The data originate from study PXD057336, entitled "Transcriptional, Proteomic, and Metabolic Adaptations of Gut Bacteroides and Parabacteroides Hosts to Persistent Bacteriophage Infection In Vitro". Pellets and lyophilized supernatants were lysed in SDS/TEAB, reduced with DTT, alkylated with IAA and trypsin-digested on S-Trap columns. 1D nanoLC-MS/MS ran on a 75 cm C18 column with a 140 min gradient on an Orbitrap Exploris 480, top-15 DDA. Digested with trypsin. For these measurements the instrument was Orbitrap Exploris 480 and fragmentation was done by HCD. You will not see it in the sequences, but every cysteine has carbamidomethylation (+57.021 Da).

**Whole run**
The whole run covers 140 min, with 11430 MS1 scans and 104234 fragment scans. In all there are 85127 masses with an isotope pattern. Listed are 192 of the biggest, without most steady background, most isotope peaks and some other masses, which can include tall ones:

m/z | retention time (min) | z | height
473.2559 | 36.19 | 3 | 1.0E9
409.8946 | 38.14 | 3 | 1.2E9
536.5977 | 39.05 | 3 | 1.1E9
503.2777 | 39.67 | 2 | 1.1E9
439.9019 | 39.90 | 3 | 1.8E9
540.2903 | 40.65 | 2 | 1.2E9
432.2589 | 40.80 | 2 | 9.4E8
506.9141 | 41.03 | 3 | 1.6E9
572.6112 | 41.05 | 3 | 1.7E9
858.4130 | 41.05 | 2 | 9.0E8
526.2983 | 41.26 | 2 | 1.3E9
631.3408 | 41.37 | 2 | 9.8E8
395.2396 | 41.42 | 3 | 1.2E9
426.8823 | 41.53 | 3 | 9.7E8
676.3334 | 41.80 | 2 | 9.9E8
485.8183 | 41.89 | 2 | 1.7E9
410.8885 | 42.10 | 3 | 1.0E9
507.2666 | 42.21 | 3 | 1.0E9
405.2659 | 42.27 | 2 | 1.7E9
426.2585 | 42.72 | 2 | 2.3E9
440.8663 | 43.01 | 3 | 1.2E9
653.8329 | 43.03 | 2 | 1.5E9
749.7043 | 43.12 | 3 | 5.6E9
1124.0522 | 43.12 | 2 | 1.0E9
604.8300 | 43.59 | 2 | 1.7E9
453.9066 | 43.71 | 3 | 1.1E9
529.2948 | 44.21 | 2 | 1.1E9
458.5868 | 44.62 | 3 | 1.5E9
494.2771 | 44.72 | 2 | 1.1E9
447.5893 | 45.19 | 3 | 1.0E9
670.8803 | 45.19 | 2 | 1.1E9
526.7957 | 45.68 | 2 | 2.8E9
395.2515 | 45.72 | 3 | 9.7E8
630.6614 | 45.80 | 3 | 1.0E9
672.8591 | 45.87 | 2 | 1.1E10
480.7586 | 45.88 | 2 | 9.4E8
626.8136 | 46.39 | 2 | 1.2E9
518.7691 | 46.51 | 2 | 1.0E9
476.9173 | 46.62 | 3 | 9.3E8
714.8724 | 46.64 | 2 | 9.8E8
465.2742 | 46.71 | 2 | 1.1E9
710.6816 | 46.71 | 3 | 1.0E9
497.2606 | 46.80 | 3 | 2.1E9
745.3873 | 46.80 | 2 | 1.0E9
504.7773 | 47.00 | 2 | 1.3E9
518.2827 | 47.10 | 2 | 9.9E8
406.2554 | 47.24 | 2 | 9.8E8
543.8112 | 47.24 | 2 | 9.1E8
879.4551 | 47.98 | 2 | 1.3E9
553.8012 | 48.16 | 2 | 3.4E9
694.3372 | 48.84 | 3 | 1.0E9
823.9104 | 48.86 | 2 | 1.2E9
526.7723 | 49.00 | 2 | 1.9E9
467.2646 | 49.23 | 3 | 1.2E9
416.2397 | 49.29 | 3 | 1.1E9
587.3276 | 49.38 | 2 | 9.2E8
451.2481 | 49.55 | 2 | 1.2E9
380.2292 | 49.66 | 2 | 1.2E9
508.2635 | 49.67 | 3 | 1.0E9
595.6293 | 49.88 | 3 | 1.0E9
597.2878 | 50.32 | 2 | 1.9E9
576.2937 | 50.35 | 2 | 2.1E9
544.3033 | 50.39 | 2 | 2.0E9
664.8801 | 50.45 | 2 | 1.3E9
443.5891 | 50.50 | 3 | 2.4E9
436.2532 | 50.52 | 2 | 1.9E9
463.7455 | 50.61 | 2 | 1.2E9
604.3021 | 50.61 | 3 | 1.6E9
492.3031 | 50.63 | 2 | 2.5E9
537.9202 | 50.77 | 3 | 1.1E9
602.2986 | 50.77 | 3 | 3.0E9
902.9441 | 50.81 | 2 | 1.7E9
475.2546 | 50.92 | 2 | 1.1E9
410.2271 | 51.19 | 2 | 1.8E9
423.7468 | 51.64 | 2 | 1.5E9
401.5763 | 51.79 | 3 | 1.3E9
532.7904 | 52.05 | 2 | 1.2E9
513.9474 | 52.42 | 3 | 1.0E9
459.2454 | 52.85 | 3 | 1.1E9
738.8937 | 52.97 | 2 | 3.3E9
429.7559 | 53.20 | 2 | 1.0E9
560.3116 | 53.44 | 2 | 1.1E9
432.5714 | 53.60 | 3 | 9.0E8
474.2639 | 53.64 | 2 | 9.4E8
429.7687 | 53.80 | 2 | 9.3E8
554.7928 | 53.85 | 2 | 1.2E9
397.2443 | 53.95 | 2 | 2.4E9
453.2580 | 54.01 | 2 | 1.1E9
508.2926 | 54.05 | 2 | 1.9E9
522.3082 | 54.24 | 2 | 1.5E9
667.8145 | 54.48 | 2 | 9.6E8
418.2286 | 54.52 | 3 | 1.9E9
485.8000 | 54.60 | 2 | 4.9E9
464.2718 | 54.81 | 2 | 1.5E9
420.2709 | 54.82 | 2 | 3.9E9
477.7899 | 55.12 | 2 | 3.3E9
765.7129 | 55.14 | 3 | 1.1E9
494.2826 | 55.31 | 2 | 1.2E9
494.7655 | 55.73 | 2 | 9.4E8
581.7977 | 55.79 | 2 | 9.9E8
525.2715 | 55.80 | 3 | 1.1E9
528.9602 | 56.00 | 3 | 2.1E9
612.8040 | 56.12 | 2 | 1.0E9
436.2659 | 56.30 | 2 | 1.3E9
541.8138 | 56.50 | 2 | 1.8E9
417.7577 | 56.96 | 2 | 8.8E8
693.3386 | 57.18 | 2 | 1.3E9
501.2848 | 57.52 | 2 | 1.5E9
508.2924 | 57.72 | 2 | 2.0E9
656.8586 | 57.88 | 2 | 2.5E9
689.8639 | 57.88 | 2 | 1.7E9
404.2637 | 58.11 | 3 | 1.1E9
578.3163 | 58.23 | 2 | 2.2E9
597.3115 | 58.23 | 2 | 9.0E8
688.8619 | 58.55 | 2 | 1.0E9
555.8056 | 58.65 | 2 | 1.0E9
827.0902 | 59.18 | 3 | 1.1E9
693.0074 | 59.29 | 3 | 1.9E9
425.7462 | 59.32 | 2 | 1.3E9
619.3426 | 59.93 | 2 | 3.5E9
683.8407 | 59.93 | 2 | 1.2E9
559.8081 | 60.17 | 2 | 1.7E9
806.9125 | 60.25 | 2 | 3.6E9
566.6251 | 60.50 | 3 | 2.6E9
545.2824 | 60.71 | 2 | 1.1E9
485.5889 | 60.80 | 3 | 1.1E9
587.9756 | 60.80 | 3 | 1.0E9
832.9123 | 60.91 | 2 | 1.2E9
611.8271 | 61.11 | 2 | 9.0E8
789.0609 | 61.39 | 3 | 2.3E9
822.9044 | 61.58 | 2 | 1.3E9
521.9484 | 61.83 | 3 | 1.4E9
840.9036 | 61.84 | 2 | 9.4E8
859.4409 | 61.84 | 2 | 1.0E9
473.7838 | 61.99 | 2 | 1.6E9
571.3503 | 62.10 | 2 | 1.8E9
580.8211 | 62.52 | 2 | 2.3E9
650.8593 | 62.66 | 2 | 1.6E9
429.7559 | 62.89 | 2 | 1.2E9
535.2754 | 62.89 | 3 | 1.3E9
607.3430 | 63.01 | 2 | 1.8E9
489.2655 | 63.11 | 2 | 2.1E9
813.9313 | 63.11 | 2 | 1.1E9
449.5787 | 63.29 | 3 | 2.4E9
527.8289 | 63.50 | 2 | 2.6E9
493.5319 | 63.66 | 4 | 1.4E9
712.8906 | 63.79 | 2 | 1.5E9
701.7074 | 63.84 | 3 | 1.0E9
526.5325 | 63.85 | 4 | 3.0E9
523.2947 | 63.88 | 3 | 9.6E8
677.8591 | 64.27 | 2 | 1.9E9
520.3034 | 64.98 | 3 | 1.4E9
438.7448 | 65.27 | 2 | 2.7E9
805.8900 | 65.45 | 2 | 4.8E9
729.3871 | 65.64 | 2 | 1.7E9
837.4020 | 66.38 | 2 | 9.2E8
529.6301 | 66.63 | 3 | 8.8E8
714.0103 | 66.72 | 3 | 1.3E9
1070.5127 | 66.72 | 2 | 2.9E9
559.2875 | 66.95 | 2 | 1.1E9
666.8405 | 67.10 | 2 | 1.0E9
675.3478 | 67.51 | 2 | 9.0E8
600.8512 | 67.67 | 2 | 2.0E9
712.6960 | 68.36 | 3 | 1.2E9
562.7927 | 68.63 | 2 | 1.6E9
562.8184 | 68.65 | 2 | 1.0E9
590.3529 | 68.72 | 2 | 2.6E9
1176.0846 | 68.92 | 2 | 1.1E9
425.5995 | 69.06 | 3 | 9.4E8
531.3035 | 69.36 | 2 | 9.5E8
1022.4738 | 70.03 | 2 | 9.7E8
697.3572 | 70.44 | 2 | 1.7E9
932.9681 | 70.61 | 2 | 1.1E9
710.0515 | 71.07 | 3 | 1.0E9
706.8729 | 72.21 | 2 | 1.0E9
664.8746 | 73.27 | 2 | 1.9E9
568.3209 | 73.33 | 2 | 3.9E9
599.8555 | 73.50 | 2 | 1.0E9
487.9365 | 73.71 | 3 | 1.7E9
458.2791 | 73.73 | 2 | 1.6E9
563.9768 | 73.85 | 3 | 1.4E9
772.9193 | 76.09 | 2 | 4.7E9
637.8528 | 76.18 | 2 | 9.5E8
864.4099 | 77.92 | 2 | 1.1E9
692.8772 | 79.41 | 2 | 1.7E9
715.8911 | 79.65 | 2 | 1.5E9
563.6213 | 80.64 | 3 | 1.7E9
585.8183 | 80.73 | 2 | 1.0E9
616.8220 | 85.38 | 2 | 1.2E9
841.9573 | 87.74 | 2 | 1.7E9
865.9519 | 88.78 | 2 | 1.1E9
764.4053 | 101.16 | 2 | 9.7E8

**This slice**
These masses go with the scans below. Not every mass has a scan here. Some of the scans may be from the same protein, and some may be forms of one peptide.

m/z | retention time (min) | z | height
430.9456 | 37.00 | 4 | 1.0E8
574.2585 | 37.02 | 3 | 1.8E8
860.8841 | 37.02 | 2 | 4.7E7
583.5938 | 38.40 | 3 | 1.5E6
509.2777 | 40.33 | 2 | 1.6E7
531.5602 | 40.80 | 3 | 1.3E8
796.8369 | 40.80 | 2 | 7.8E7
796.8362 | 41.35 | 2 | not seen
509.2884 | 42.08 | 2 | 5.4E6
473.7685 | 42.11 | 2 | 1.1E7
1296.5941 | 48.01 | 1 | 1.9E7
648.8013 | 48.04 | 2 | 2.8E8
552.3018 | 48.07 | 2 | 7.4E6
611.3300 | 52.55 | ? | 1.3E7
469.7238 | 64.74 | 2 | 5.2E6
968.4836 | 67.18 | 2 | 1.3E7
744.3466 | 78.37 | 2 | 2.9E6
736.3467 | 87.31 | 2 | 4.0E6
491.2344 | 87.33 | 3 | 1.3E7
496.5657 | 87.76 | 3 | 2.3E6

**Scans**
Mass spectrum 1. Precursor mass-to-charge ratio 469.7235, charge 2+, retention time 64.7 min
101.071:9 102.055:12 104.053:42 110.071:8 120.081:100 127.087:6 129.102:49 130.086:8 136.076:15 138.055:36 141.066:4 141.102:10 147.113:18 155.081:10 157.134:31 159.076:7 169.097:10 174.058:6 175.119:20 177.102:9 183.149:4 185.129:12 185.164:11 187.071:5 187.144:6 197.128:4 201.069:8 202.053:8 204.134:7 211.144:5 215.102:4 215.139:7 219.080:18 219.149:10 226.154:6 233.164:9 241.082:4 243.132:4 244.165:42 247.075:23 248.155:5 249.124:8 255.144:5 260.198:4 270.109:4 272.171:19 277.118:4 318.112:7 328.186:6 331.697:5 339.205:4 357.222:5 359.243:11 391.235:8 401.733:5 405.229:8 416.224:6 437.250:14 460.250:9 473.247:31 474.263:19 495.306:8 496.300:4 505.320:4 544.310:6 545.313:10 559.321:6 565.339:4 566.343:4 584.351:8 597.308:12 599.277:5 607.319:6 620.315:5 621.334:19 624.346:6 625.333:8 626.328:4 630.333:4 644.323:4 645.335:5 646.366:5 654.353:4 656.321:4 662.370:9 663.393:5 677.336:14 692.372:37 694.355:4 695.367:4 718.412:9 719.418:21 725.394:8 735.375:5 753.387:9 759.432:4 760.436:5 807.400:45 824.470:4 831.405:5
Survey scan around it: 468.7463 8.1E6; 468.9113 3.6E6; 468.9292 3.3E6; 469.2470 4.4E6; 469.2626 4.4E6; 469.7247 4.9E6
Call: MDAFDAIR
Estimated confidence: 99%
Source protein: Polyribonucleotide nucleotidyltransferase (pnp, A0A414L5L5, Bacteroides intestinalis)
Peak labels: 175.119 y1, 359.243 y3, 474.263 y4, 621.334 y5, 692.372 y6, 807.400 y7, 247.075 b2, 318.112 b3, 219.080 a2, 104.053 immonium M, 120.081 immonium F
Probable co-eluting peptide: ELKDMIGFGGSPR [z=3] - 243.132 b2, 272.171 y2, 416.224 y4, 473.247 y5, 620.315 y6, 677.336 y7

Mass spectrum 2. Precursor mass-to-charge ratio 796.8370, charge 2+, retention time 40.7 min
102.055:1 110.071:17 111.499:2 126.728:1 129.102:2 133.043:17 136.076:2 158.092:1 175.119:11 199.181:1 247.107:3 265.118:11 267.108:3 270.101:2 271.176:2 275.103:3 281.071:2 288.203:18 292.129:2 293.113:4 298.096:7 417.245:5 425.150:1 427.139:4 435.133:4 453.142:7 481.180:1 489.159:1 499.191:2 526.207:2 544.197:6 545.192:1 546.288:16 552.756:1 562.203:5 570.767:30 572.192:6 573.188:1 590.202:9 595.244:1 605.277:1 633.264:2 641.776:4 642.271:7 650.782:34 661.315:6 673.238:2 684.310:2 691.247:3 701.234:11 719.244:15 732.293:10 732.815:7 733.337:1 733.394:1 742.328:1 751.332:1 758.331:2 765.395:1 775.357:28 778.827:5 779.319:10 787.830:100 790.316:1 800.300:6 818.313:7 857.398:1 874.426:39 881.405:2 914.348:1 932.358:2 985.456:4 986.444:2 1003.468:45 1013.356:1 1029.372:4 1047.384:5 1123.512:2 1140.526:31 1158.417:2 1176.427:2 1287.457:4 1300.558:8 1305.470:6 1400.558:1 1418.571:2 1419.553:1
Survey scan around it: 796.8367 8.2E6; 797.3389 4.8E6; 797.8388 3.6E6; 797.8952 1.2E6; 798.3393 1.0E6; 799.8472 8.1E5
Call: EYCHEVNDEELR
Estimated confidence: 99%
Source protein: Polyribonucleotide nucleotidyltransferase (pnp, A0A414L5L5, Bacteroides intestinalis)
Peak labels: 175.119 y1, 288.203 y2, 417.245 y3, 546.288 y4, 661.315 y5, 775.357 y6, 874.426 y7, 1003.468 y8, 1140.526 y9, 570.767 y9 2+, 1300.558 y10, 650.782 y10 2+, 293.113 b2, 453.142 b3, 590.202 b4, 719.244 b5, 818.313 b6, 932.358 b7, 1047.384 b8, 1176.427 b9, 1305.470 b10, 158.092 y1-NH3, 271.176 y2-NH3, 758.331 y6-NH3, 857.398 y7-NH3, 985.456 y8-H2O, 986.444 y8-NH3, 641.776 y10-H2O 2+, 642.271 y10-NH3 2+, 275.103 b2-H2O, 435.133 b3-H2O, 572.192 b4-H2O, 701.234 b5-H2O, 800.300 b6-H2O, 914.348 b7-H2O, 1029.372 b8-H2O, 1158.417 b9-H2O, 1287.457 b10-H2O, 102.055 a1, 265.118 a2, 425.150 a3, 562.203 a4, 691.247 a5, 790.316 a6, 787.830 p-H2O 2+, 267.108 internal HE, 270.101 internal CH-CO, 298.096 internal CH, 427.139 internal CHE, 526.207 internal CHEV, 110.071 immonium H, 133.043 immonium C(cam), 136.076 immonium Y

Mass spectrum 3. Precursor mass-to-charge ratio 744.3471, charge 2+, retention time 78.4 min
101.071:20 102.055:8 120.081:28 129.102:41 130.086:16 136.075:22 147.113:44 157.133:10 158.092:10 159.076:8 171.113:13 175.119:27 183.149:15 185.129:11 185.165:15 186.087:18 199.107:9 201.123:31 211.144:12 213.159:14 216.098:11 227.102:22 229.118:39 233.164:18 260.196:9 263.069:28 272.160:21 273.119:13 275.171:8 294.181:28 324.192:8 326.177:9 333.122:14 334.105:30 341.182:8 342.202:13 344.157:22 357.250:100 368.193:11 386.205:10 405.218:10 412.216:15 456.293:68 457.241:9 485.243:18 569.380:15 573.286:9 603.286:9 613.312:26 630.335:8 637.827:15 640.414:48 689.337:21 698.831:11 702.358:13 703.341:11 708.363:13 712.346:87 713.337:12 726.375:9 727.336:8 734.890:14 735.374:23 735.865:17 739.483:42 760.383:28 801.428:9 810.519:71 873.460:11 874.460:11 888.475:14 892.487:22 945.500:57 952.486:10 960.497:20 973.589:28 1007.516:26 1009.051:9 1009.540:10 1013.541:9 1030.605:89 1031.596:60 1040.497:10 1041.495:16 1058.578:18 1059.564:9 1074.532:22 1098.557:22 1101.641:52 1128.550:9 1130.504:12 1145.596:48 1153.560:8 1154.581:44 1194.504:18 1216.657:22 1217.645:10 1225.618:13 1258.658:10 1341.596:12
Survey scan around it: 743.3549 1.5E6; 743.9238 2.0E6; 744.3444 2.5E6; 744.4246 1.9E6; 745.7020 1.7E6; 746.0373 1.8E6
Call: M[+15.9949]DAFDAIREEFK
Estimated confidence: 99%
Source protein: Polyribonucleotide nucleotidyltransferase (pnp, A0A414L5L5, Bacteroides intestinalis)
Peak labels: 147.113 y1, 294.181 y2, 708.363 y5, 892.487 y7, 1007.516 y8, 1154.581 y9, 1225.618 y10, 613.312 y10 2+, 263.069 b2, 334.105 b3, 1194.504 b10, 129.102 y1-H2O, 130.086 y1-NH3, 1130.504 b10-CH4SO, 712.346 p-CH4SO 2+, 102.055 immonium E, 120.081 immonium F
Probable co-eluting peptide: IGSQAGYAVAIPLAR [z=2] - 171.113 b2, 175.119 y1, 386.205 b4, 456.293 y4, 457.241 b5, 640.414 y6, 739.483 y7, 810.519 y8, 1030.605 y10, 1101.641 y11

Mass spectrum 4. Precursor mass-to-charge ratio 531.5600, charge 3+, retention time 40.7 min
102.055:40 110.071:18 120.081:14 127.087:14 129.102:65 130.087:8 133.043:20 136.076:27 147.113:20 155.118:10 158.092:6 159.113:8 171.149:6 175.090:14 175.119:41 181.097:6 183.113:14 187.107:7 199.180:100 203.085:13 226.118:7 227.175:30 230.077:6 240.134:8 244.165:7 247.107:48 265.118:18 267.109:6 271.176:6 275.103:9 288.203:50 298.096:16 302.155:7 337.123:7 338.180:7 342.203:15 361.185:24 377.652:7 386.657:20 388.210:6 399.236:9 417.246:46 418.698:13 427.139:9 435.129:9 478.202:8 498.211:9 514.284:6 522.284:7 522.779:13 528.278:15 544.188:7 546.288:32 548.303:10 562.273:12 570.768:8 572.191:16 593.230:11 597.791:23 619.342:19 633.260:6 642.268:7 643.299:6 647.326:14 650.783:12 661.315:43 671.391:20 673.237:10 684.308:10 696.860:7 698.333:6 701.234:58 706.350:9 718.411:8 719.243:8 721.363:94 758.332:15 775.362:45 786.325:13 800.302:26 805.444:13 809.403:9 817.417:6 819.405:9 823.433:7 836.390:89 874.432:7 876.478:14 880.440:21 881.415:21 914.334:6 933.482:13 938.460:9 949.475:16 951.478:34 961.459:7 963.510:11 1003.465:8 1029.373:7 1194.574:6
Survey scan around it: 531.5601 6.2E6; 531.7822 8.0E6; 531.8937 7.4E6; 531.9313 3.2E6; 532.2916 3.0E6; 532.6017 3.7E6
Same neutral mass as scan 2, in a different charge state and at about the same time. Shared peaks include scan 2's y3, y4, y5, y6, y7, y8, y9 2+ and y10 2+.
Call: EYCHEVNDEELR
Estimated confidence: 99%
Source protein: Polyribonucleotide nucleotidyltransferase (pnp, A0A414L5L5, Bacteroides intestinalis)
Peak labels: 175.119 y1, 288.203 y2, 417.246 y3, 546.288 y4, 661.315 y5, 775.362 y6, 874.432 y7, 1003.465 y8, 570.768 y9 2+, 650.783 y10 2+, 719.243 b5, 158.092 y1-NH3, 271.176 y2-NH3, 399.236 y3-H2O, 528.278 y4-H2O, 643.299 y5-H2O, 758.332 y6-NH3, 642.268 y10-NH3 2+, 275.103 b2-H2O, 435.129 b3-H2O, 572.191 b4-H2O, 701.234 b5-H2O, 800.302 b6-H2O, 1029.373 b8-H2O, 102.055 a1, 265.118 a2, 427.139 internal CHE, 110.071 immonium H, 133.043 immonium C(cam), 136.076 immonium Y
Probable co-eluting peptide: VSASVAGSGSIK [z=2] - 147.113 y1, 187.107 b2, 548.303 y6, 619.342 y7, 718.411 y8, 805.444 y9, 876.478 y10, 963.510 y11

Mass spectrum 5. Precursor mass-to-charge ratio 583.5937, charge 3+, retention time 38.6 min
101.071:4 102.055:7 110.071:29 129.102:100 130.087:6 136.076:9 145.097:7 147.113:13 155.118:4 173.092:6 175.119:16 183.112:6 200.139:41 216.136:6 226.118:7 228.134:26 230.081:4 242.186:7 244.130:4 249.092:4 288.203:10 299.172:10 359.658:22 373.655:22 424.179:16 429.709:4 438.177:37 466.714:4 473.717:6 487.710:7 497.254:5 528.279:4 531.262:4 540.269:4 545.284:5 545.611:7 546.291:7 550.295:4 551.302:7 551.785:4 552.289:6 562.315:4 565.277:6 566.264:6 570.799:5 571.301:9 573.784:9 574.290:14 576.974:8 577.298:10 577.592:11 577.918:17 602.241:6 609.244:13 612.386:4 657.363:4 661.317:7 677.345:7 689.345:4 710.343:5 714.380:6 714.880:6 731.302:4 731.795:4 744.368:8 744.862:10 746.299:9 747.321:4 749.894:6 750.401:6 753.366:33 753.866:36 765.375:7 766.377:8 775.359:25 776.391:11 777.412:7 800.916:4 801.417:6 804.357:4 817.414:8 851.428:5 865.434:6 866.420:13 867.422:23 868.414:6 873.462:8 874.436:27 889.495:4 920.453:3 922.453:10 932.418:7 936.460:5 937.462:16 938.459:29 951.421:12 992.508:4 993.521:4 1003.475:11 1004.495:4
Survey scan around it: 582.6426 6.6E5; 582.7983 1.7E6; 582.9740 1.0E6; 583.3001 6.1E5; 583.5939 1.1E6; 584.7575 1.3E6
Against scan 2, this peptide measures about 156.10 Da heavier. Shared peaks include scan 2's y1, y2, y4, y5, y6, y7 and y8. Shifted by that mass: that scan's b3 to 609.244 (b4 here), b4 to 746.299 (b5 here).
Call: REYCHEVNDEELR
Estimated confidence: 99%
Source protein: Polyribonucleotide nucleotidyltransferase (pnp, A0A414L5L5, Bacteroides intestinalis)
Peak labels: 175.119 y1, 288.203 y2, 546.291 y4, 661.317 y5, 775.359 y6, 874.436 y7, 1003.475 y8, 609.244 b4, 746.299 b5, 373.655 b5 2+, 438.177 b6 2+, 487.710 b7 2+, 602.241 b9 2+, 731.302 b11 2+, 528.279 y4-H2O, 577.592 p-H2O 3+, 577.918 p-NH3 3+, 102.055 immonium E, 110.071 immonium H, 136.076 immonium Y

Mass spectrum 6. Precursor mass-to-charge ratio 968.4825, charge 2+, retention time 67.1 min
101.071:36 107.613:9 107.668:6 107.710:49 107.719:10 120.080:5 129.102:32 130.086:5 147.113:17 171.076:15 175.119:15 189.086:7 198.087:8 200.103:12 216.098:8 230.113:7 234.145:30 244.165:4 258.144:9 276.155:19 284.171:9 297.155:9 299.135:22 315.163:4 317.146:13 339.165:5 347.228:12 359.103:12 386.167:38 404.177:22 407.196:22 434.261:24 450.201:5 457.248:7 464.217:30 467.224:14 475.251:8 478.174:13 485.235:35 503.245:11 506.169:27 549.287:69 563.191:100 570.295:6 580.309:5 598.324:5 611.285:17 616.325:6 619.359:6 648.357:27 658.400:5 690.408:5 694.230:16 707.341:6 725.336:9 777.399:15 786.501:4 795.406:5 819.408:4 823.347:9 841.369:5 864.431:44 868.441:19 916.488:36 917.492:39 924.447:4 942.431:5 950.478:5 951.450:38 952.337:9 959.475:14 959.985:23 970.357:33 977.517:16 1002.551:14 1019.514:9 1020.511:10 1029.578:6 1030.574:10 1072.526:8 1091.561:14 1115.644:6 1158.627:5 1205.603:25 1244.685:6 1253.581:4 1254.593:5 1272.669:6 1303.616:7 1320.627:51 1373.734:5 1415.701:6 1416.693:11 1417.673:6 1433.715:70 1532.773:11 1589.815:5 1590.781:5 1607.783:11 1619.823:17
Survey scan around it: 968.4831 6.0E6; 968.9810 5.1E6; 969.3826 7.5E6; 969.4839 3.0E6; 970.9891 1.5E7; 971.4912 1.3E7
Call: STQSVLDNNLSEVNSISK selected as M+1
Estimated confidence: 90%
Source protein: Serine--tRNA ligase (DWX27_15105, A0A412P6T2, Bacteroides intestinalis)
Peak labels: 147.113 y1, 234.145 y2, 347.228 y3, 434.261 y4, 189.086 b2, 317.146 b3, 404.177 b4, 503.245 b5, 616.325 b6, 1072.526 b10, 129.102 y1-H2O, 130.086 y1-NH3, 1415.701 y13-NH3, 171.076 b2-H2O, 299.135 b3-H2O, 386.167 b4-H2O, 485.235 b5-H2O, 598.324 b6-H2O, 475.251 a5, 959.475 p-NH3 2+, 101.071 immonium Q, 1416.693 y13-NH3 isotope
Probable co-eluting peptide: SLKGDYNQLPEAPALYR [z=2] - 175.119 y1, 619.359 y5, 916.488 y8, 1019.514 b9, 1029.578 y9

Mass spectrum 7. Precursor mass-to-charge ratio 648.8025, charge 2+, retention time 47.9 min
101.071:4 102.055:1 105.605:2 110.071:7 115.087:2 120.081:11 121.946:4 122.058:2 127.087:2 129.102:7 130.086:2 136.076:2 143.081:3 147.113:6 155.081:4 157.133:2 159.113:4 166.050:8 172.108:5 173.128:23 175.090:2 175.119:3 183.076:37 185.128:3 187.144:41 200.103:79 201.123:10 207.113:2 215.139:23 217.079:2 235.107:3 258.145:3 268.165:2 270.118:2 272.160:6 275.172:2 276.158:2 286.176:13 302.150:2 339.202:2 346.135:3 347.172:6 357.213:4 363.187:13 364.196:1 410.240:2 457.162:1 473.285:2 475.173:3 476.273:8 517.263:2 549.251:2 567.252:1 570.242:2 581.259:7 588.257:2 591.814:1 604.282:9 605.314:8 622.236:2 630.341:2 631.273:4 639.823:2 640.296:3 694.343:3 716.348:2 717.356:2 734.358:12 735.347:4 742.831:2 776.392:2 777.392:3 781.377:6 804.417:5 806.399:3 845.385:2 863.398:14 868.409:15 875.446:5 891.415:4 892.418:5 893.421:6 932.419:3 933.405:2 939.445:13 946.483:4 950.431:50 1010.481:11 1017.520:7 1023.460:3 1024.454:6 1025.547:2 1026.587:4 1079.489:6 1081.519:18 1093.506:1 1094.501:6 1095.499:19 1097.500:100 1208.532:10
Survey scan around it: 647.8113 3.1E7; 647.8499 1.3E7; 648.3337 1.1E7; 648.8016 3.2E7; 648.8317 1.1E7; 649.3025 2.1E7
Call: AQFSEEELSEK
Estimated confidence: 99%
Source protein: Polyribonucleotide nucleotidyltransferase (pnp, A0A414L5L5, Bacteroides intestinalis)
Peak labels: 147.113 y1, 276.158 y2, 363.187 y3, 476.273 y4, 605.314 y5, 734.358 y6, 863.398 y7, 950.431 y8, 1097.500 y9, 549.251 y9 2+, 200.103 b2, 347.172 b3, 129.102 y1-H2O, 130.086 y1-NH3, 258.145 y2-H2O, 716.348 y6-H2O, 845.385 y7-H2O, 932.419 y8-H2O, 933.405 y8-NH3, 1079.489 y9-H2O, 1208.532 y10-NH3, 604.282 y10-H2O 2+, 183.076 b2-NH3, 172.108 a2, 173.128 internal LS-CO, 201.123 internal LS, 207.113 internal FS-CO, 235.107 internal FS, 101.071 immonium Q, 102.055 immonium E, 120.081 immonium F
Probable co-eluting peptide: TLAAASSLGM[+15.9949]TEK [z=2] - 215.139 b2, 286.176 b3, 357.213 b4, 581.259 y5, 694.343 y6, 781.377 y7, 868.409 y8, 939.445 y9, 1010.481 y10, 1081.519 y11

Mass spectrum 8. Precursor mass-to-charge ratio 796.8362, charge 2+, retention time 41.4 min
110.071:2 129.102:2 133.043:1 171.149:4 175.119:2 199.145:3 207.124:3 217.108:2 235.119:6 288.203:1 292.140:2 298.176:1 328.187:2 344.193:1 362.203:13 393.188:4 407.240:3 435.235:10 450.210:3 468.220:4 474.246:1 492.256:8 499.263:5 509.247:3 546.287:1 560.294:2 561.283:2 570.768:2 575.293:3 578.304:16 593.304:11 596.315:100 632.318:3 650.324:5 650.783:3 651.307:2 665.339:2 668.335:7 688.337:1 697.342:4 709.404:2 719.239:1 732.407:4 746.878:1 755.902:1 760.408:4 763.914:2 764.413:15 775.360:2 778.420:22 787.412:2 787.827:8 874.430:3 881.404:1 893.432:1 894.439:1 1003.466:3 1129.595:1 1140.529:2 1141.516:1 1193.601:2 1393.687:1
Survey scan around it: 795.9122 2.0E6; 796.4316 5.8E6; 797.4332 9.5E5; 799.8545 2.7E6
Same neutral mass as scan 4, at another charge. Recurring here: scan 4's y1, y2, y4, y6, y7, y8, y9 2+ and y10 2+.
Call: EYCHEVNDEELR
Estimated confidence: 90%
Source protein: Polyribonucleotide nucleotidyltransferase (pnp, A0A414L5L5, Bacteroides intestinalis)
Peak labels: 175.119 y1, 288.203 y2, 546.287 y4, 775.360 y6, 874.430 y7, 1003.466 y8, 1140.529 y9, 570.768 y9 2+, 650.783 y10 2+, 719.239 b5, 787.827 p-H2O 2+, 110.071 immonium H, 133.043 immonium C(cam)

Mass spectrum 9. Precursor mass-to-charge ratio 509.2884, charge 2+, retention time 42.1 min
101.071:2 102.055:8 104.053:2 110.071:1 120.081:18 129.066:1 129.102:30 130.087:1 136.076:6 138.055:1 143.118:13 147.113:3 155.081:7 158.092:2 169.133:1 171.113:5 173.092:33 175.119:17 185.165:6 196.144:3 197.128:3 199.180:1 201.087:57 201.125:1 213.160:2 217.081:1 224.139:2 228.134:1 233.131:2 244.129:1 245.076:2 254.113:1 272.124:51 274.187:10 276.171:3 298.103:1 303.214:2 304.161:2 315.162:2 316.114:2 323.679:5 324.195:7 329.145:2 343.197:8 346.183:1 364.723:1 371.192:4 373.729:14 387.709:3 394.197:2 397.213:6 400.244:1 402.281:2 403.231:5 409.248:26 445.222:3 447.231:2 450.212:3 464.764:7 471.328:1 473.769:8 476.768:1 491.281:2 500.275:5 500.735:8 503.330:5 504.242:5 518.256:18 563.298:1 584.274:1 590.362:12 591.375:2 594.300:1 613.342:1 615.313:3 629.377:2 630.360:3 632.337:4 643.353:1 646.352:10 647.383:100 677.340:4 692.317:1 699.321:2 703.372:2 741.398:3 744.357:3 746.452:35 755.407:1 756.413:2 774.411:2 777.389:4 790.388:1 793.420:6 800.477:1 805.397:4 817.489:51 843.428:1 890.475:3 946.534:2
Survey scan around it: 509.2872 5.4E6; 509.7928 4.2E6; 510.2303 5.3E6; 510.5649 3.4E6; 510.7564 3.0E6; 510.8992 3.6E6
Call: AEAVGSTVKR
Estimated confidence: 99%
Source protein: Polyribonucleotide nucleotidyltransferase (pnp, A0A414L5L5, Bacteroides intestinalis)
Peak labels: 175.119 y1, 303.214 y2, 402.281 y3, 503.330 y4, 590.362 y5, 647.383 y6, 324.195 y6 2+, 746.452 y7, 373.729 y7 2+, 817.489 y8, 409.248 y8 2+, 946.534 y9, 473.769 y9 2+, 201.087 b2, 272.124 b3, 371.192 b4, 158.092 y1-NH3, 629.377 y6-H2O, 630.360 y6-NH3, 364.723 y7-H2O 2+, 400.244 y8-H2O 2+, 464.764 y9-H2O 2+, 254.113 b3-H2O, 173.092 a2, 244.129 a3, 343.197 a4, 143.118 internal AV-CO, 171.113 internal AV, 201.125 internal TV, 228.134 internal AVG, 102.055 immonium E

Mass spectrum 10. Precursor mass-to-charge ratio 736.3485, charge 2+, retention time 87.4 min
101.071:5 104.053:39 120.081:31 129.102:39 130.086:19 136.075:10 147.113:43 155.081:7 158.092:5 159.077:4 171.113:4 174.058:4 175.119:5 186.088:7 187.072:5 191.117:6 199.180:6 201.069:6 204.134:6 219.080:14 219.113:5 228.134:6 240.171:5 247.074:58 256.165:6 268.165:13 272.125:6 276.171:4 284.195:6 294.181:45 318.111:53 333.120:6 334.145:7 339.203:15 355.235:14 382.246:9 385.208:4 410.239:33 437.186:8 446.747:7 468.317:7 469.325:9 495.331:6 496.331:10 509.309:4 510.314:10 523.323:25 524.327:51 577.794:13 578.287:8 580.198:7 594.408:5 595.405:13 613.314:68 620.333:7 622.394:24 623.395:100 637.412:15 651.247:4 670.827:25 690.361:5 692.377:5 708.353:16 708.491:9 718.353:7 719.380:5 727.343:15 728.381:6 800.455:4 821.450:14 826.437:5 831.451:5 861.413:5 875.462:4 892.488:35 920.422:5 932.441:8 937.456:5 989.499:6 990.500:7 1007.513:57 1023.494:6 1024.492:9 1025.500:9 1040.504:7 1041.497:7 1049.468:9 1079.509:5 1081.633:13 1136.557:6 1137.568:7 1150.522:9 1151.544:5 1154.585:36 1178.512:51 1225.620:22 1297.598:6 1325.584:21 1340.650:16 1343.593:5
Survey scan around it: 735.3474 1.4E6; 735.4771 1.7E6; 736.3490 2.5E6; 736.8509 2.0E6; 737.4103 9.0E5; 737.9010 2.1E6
Compared with scan 3, the neutral mass is about 16.00 Da lighter. The peaks in common include scan 3's y1, y2, y7, y8, y9, y10 and y10 2+. Shifted by that mass: scan 3's b2 to 247.074, b3 to 318.111, b10 to 1178.512.
Call: MDAFDAIREEFK
Estimated confidence: 99%
Source protein: Polyribonucleotide nucleotidyltransferase (pnp, A0A414L5L5, Bacteroides intestinalis)
Peak labels: 147.113 y1, 294.181 y2, 821.450 y6, 892.488 y7, 446.747 y7 2+, 1007.513 y8, 1154.585 y9, 577.794 y9 2+, 1225.620 y10, 613.314 y10 2+, 1340.650 y11, 670.827 y11 2+, 247.074 b2, 318.111 b3, 651.247 b6, 920.422 b8, 1049.468 b9, 1178.512 b10, 1325.584 b11, 129.102 y1-H2O, 130.086 y1-NH3, 276.171 y2-H2O, 690.361 y5-H2O, 875.462 y7-NH3, 989.499 y8-H2O, 219.080 a2, 1150.522 a10, 727.343 p-H2O 2+, 159.077 internal DA-CO, 187.072 internal DA, 191.117 internal AF-CO, 219.113 internal AF, 104.053 immonium M, 120.081 immonium F, 990.500 y8-H2O isotope

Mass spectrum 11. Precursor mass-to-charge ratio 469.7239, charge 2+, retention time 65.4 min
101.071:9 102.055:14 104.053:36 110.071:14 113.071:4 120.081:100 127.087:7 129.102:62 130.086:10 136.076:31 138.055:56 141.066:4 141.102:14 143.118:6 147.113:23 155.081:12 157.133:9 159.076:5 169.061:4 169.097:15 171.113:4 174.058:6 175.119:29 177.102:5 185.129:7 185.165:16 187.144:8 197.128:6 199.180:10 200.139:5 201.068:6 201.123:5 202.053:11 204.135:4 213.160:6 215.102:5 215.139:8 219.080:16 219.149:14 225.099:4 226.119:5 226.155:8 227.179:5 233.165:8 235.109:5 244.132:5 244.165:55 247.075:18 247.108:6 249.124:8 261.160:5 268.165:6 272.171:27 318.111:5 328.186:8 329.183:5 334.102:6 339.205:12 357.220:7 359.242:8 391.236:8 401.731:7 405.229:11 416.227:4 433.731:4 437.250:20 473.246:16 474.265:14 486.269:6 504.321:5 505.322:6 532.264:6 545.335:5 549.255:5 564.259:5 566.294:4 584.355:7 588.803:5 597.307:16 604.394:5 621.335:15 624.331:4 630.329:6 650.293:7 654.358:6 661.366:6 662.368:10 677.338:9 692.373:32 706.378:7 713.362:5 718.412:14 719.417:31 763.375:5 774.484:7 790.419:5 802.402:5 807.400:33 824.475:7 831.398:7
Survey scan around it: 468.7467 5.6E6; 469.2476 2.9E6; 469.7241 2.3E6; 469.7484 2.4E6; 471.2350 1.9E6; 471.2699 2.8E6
The same precursor as scan 1. Shared peaks include scan 1's b2, b3, y1, y3, y4, y5, y6 and y7.
Call: MDAFDAIR
Estimated confidence: 99%
Source protein: Polyribonucleotide nucleotidyltransferase (pnp, A0A414L5L5, Bacteroides intestinalis)
Peak labels: 175.119 y1, 359.242 y3, 474.265 y4, 621.335 y5, 692.373 y6, 807.400 y7, 247.075 b2, 318.111 b3, 219.080 a2, 104.053 immonium M, 120.081 immonium F

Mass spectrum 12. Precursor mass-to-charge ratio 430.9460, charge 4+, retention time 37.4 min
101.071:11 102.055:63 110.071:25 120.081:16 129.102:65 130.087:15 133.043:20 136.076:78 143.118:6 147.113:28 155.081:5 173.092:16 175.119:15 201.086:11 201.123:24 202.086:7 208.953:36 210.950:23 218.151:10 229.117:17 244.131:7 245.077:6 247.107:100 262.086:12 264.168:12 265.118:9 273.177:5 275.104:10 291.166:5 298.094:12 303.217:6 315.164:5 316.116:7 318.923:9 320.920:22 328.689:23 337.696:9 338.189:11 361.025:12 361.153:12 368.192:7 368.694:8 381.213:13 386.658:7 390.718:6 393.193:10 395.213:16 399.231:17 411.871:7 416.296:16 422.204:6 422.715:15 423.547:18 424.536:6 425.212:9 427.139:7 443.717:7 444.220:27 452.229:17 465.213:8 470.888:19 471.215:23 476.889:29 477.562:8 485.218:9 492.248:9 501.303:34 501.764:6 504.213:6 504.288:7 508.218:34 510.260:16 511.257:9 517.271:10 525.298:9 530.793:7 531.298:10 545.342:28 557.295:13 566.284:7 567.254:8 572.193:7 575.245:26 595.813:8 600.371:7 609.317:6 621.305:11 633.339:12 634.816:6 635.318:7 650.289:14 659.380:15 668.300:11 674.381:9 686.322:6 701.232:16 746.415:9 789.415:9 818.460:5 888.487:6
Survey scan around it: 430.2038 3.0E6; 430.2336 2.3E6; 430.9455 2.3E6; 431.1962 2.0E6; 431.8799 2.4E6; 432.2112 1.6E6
Compared with scan 2, this peptide measures about 128.10 Da heavier. Moved by the same mass: scan 2's y1 to 303.217 (y2 here), y2 to 416.296 (y3 here), y3 to 545.342 (y4 here), y4 to 674.381 (y5 here), y5 to 789.415 (y6 here).
Call: EYCHEVNDEELRK
Estimated confidence: 99%
Source protein: Polyribonucleotide nucleotidyltransferase (pnp, A0A414L5L5, Bacteroides intestinalis)
Peak labels: 147.113 y1, 303.217 y2, 416.296 y3, 545.342 y4, 273.177 y4 2+, 674.381 y5, 337.696 y5 2+, 789.415 y6, 395.213 y6 2+, 452.229 y7 2+, 501.764 y8 2+, 566.284 y9 2+, 634.816 y10 2+, 423.547 y10 3+, 476.889 y11 3+, 129.102 y1-H2O, 130.087 y1-NH3, 264.168 y4-H2O 2+, 328.689 y5-H2O 2+, 443.717 y7-NH3 2+, 275.104 b2-H2O, 572.193 b4-H2O, 701.232 b5-H2O, 102.055 a1, 265.118 a2, 427.139 internal CHE, 110.071 immonium H, 133.043 immonium C(cam), 136.076 immonium Y, 635.318 y10 2+ isotope
Probable co-eluting peptide: AGHTEATIDM[+15.9949]AR [z=3] - 175.119 y1, 393.193 y3, 508.218 y4, 567.254 b6, 621.305 y5, 668.300 b7

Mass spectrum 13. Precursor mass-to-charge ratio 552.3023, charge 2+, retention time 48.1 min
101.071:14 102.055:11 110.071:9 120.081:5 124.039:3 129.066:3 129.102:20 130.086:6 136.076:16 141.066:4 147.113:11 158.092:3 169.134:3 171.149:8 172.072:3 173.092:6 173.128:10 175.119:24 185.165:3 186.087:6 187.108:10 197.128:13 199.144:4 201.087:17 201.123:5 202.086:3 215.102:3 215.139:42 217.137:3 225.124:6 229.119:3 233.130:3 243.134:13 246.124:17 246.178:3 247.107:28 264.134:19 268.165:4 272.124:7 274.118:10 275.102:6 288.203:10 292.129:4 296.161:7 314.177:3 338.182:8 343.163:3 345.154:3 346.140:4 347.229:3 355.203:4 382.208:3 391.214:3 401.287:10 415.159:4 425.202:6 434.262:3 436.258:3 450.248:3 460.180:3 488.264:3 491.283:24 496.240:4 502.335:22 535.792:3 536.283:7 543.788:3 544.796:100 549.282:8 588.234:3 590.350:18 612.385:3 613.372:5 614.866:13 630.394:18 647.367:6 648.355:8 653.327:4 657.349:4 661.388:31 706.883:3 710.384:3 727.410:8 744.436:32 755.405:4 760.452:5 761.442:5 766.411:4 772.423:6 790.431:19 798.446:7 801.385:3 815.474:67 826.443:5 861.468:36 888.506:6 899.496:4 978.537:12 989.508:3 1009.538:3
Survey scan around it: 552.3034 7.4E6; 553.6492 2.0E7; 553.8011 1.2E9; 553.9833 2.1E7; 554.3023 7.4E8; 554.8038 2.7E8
Call: ELAEAVGSTVK
Estimated confidence: 99%
Source protein: Polyribonucleotide nucleotidyltransferase (pnp, A0A414L5L5, Bacteroides intestinalis)
Peak labels: 147.113 y1, 246.178 y2, 347.229 y3, 434.262 y4, 491.283 y5, 590.350 y6, 661.388 y7, 790.431 y8, 861.468 y9, 243.134 b2, 129.102 y1-H2O, 130.086 y1-NH3, 772.423 y8-H2O, 225.124 b2-H2O, 296.161 b3-H2O, 425.202 b4-H2O, 496.240 b5-H2O, 102.055 a1, 215.139 a2, 543.788 p-NH3 2+, 272.124 internal AEA

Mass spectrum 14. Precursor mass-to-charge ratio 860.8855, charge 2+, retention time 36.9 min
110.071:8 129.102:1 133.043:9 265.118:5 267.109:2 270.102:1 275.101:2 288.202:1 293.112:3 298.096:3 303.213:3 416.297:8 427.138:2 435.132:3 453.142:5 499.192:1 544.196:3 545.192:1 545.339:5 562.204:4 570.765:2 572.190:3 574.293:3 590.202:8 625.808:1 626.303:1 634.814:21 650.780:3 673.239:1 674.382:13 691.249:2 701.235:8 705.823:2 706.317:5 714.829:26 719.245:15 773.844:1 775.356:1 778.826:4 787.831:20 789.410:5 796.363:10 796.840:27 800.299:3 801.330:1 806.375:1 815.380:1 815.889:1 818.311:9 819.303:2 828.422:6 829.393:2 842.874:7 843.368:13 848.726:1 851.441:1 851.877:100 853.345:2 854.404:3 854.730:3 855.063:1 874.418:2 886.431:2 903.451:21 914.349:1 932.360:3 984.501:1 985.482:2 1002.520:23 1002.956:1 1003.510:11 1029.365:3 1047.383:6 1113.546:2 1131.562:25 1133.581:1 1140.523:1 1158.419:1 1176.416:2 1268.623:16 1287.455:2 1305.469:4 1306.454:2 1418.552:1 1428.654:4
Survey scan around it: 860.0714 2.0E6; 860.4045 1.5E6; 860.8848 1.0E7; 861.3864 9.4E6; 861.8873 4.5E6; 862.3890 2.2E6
The same neutral mass as scan 12, at another charge and at about the same time. Shared peaks include that scan's y2, y3, y4, y5, y6 and y10 2+.
Call: EYCHEVNDEELRK
Estimated confidence: 99%
Source protein: Polyribonucleotide nucleotidyltransferase (pnp, A0A414L5L5, Bacteroides intestinalis)
Peak labels: 303.213 y2, 416.297 y3, 545.339 y4, 674.382 y5, 789.410 y6, 903.451 y7, 1002.520 y8, 1131.562 y9, 1268.623 y10, 634.814 y10 2+, 1428.654 y11, 714.829 y11 2+, 796.363 y12 2+, 293.112 b2, 453.142 b3, 590.202 b4, 719.245 b5, 818.311 b6, 932.360 b7, 1047.383 b8, 1176.416 b9, 1305.469 b10, 1418.552 b11, 787.831 b12 2+, 129.102 y1-H2O, 886.431 y7-NH3, 984.501 y8-H2O, 1113.546 y9-H2O, 625.808 y10-H2O 2+, 626.303 y10-NH3 2+, 705.823 y11-H2O 2+, 706.317 y11-NH3 2+, 275.101 b2-H2O, 435.132 b3-H2O, 572.190 b4-H2O, 701.235 b5-H2O, 800.299 b6-H2O, 914.349 b7-H2O, 1029.365 b8-H2O, 1158.419 b9-H2O, 1287.455 b10-H2O, 778.826 b12-H2O 2+, 265.118 a2, 562.204 a4, 691.249 a5, 851.877 p-H2O 2+, 267.109 internal HE, 270.102 internal CH-CO, 298.096 internal CH, 427.138 internal CHE, 110.071 immonium H, 133.043 immonium C(cam)

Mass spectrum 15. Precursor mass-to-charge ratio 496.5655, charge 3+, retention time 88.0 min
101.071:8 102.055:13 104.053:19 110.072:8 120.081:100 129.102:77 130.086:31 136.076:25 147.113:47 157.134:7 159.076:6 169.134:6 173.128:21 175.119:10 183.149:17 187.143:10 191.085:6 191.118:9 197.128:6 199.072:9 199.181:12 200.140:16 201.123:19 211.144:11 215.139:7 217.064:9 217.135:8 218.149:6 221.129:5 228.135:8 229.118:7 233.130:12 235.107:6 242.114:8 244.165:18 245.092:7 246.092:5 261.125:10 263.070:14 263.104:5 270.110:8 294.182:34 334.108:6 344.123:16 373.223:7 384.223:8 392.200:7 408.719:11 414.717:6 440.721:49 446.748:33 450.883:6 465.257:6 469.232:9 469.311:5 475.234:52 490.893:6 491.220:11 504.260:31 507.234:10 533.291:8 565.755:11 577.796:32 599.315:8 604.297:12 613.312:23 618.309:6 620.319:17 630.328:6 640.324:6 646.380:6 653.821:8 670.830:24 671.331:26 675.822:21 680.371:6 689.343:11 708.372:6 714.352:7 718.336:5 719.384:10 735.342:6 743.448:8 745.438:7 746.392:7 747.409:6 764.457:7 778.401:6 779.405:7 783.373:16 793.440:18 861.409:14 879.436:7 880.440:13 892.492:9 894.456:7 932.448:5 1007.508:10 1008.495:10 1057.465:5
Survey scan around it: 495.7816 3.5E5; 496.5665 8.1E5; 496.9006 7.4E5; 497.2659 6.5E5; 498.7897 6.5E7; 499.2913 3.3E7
The same neutral mass as scan 3, at another charge, but 10 min later. Recurring here: scan 3's b2, b3, y1, y2, y5, y7, y8 and y10 2+.
Call: M[+15.9949]DAFDAIREEFK
Estimated confidence: 99%
Source protein: Polyribonucleotide nucleotidyltransferase (pnp, A0A414L5L5, Bacteroides intestinalis)
Peak labels: 147.113 y1, 294.182 y2, 708.372 y5, 892.492 y7, 446.748 y7 2+, 1007.508 y8, 504.260 y8 2+, 577.796 y9 2+, 613.312 y10 2+, 670.830 y11 2+, 263.070 b2, 334.108 b3, 129.102 y1-H2O, 130.086 y1-NH3, 199.072 b2-CH4SO, 270.110 b3-CH4SO, 475.234 p-CH4SO 3+, 490.893 p-NH3 3+, 102.055 immonium E, 104.053 immonium M, 120.081 immonium F, 671.331 y11 2+ isotope

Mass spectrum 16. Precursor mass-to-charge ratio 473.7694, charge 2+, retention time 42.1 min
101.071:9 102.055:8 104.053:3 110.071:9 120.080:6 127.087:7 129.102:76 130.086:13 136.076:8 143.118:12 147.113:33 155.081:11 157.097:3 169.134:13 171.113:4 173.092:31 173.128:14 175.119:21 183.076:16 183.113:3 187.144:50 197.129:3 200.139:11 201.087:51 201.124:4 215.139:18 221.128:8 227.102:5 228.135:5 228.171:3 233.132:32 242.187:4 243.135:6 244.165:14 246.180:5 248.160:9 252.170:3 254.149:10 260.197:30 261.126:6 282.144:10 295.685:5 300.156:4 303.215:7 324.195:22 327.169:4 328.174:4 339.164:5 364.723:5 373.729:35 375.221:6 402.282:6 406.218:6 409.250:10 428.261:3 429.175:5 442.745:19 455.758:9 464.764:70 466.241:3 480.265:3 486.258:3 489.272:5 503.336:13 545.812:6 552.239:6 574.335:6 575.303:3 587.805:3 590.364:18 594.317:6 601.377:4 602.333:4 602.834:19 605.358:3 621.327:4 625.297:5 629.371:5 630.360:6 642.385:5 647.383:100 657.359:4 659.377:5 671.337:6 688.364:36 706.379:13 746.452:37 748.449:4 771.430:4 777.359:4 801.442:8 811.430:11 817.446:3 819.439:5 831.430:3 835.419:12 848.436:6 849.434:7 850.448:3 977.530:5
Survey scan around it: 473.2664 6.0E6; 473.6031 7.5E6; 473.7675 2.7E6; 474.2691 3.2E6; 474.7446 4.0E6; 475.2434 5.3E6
Against scan 9, this peptide measures about 71.04 Da lighter. Recurring here: that scan's y2, y3, y5, y6, y6 2+, y7, y7 2+ and y8 2+. Moved by the same mass: scan 9's b3 to 201.087 (b2 here), b4 to 300.156 (b3 here).
Call: EAVGSTVKR
Estimated confidence: 99%
Source protein: Polyribonucleotide nucleotidyltransferase (pnp, A0A414L5L5, Bacteroides intestinalis)
Peak labels: 175.119 y1, 303.215 y2, 402.282 y3, 252.170 y4 2+, 590.364 y5, 295.685 y5 2+, 647.383 y6, 324.195 y6 2+, 746.452 y7, 373.729 y7 2+, 409.250 y8 2+, 201.087 b2, 300.156 b3, 629.371 y6-H2O, 630.360 y6-NH3, 364.723 y7-H2O 2+, 183.076 b2-H2O, 282.144 b3-H2O, 339.164 b4-H2O, 102.055 a1, 173.092 a2, 464.764 p-H2O 2+, 228.135 internal AVG

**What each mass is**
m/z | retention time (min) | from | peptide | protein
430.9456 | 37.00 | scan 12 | EYCHEVNDEELRK | pnp
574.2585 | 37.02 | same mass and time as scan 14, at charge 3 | EYCHEVNDEELRK | pnp
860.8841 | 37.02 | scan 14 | EYCHEVNDEELRK | pnp
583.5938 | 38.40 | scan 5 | REYCHEVNDEELR | pnp
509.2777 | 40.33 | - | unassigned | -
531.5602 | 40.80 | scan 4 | EYCHEVNDEELR | pnp
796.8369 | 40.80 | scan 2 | EYCHEVNDEELR | pnp
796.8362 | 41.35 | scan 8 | EYCHEVNDEELR | pnp
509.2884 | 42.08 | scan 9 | AEAVGSTVKR | pnp
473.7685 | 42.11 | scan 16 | EAVGSTVKR | pnp
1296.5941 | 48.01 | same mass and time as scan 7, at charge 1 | AQFSEEELSEK | pnp
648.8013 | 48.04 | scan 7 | AQFSEEELSEK | pnp
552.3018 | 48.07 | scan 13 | ELAEAVGSTVK | pnp
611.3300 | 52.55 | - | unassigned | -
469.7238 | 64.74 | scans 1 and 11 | MDAFDAIR | pnp
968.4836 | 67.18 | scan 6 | STQSVLDNNLSEVNSISK selected as M+1 | Serine--tRNA ligase (A0A412P6T2)
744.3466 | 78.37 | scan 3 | M[+15.9949]DAFDAIREEFK | pnp
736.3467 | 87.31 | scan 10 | MDAFDAIREEFK | pnp
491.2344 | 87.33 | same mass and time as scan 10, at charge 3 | MDAFDAIREEFK | pnp
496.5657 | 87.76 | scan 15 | M[+15.9949]DAFDAIREEFK | pnp

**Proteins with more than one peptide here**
- Scans 1, 2, 3, 4, 5, 7, 8, 9, 10, 11, 12, 13, 14, 15 and 16: 9 peptides of Polyribonucleotide nucleotidyltransferase (pnp, A0A414L5L5, Bacteroides intestinalis). These scans cover residues 222-246 and 271-293 of its 714 residues.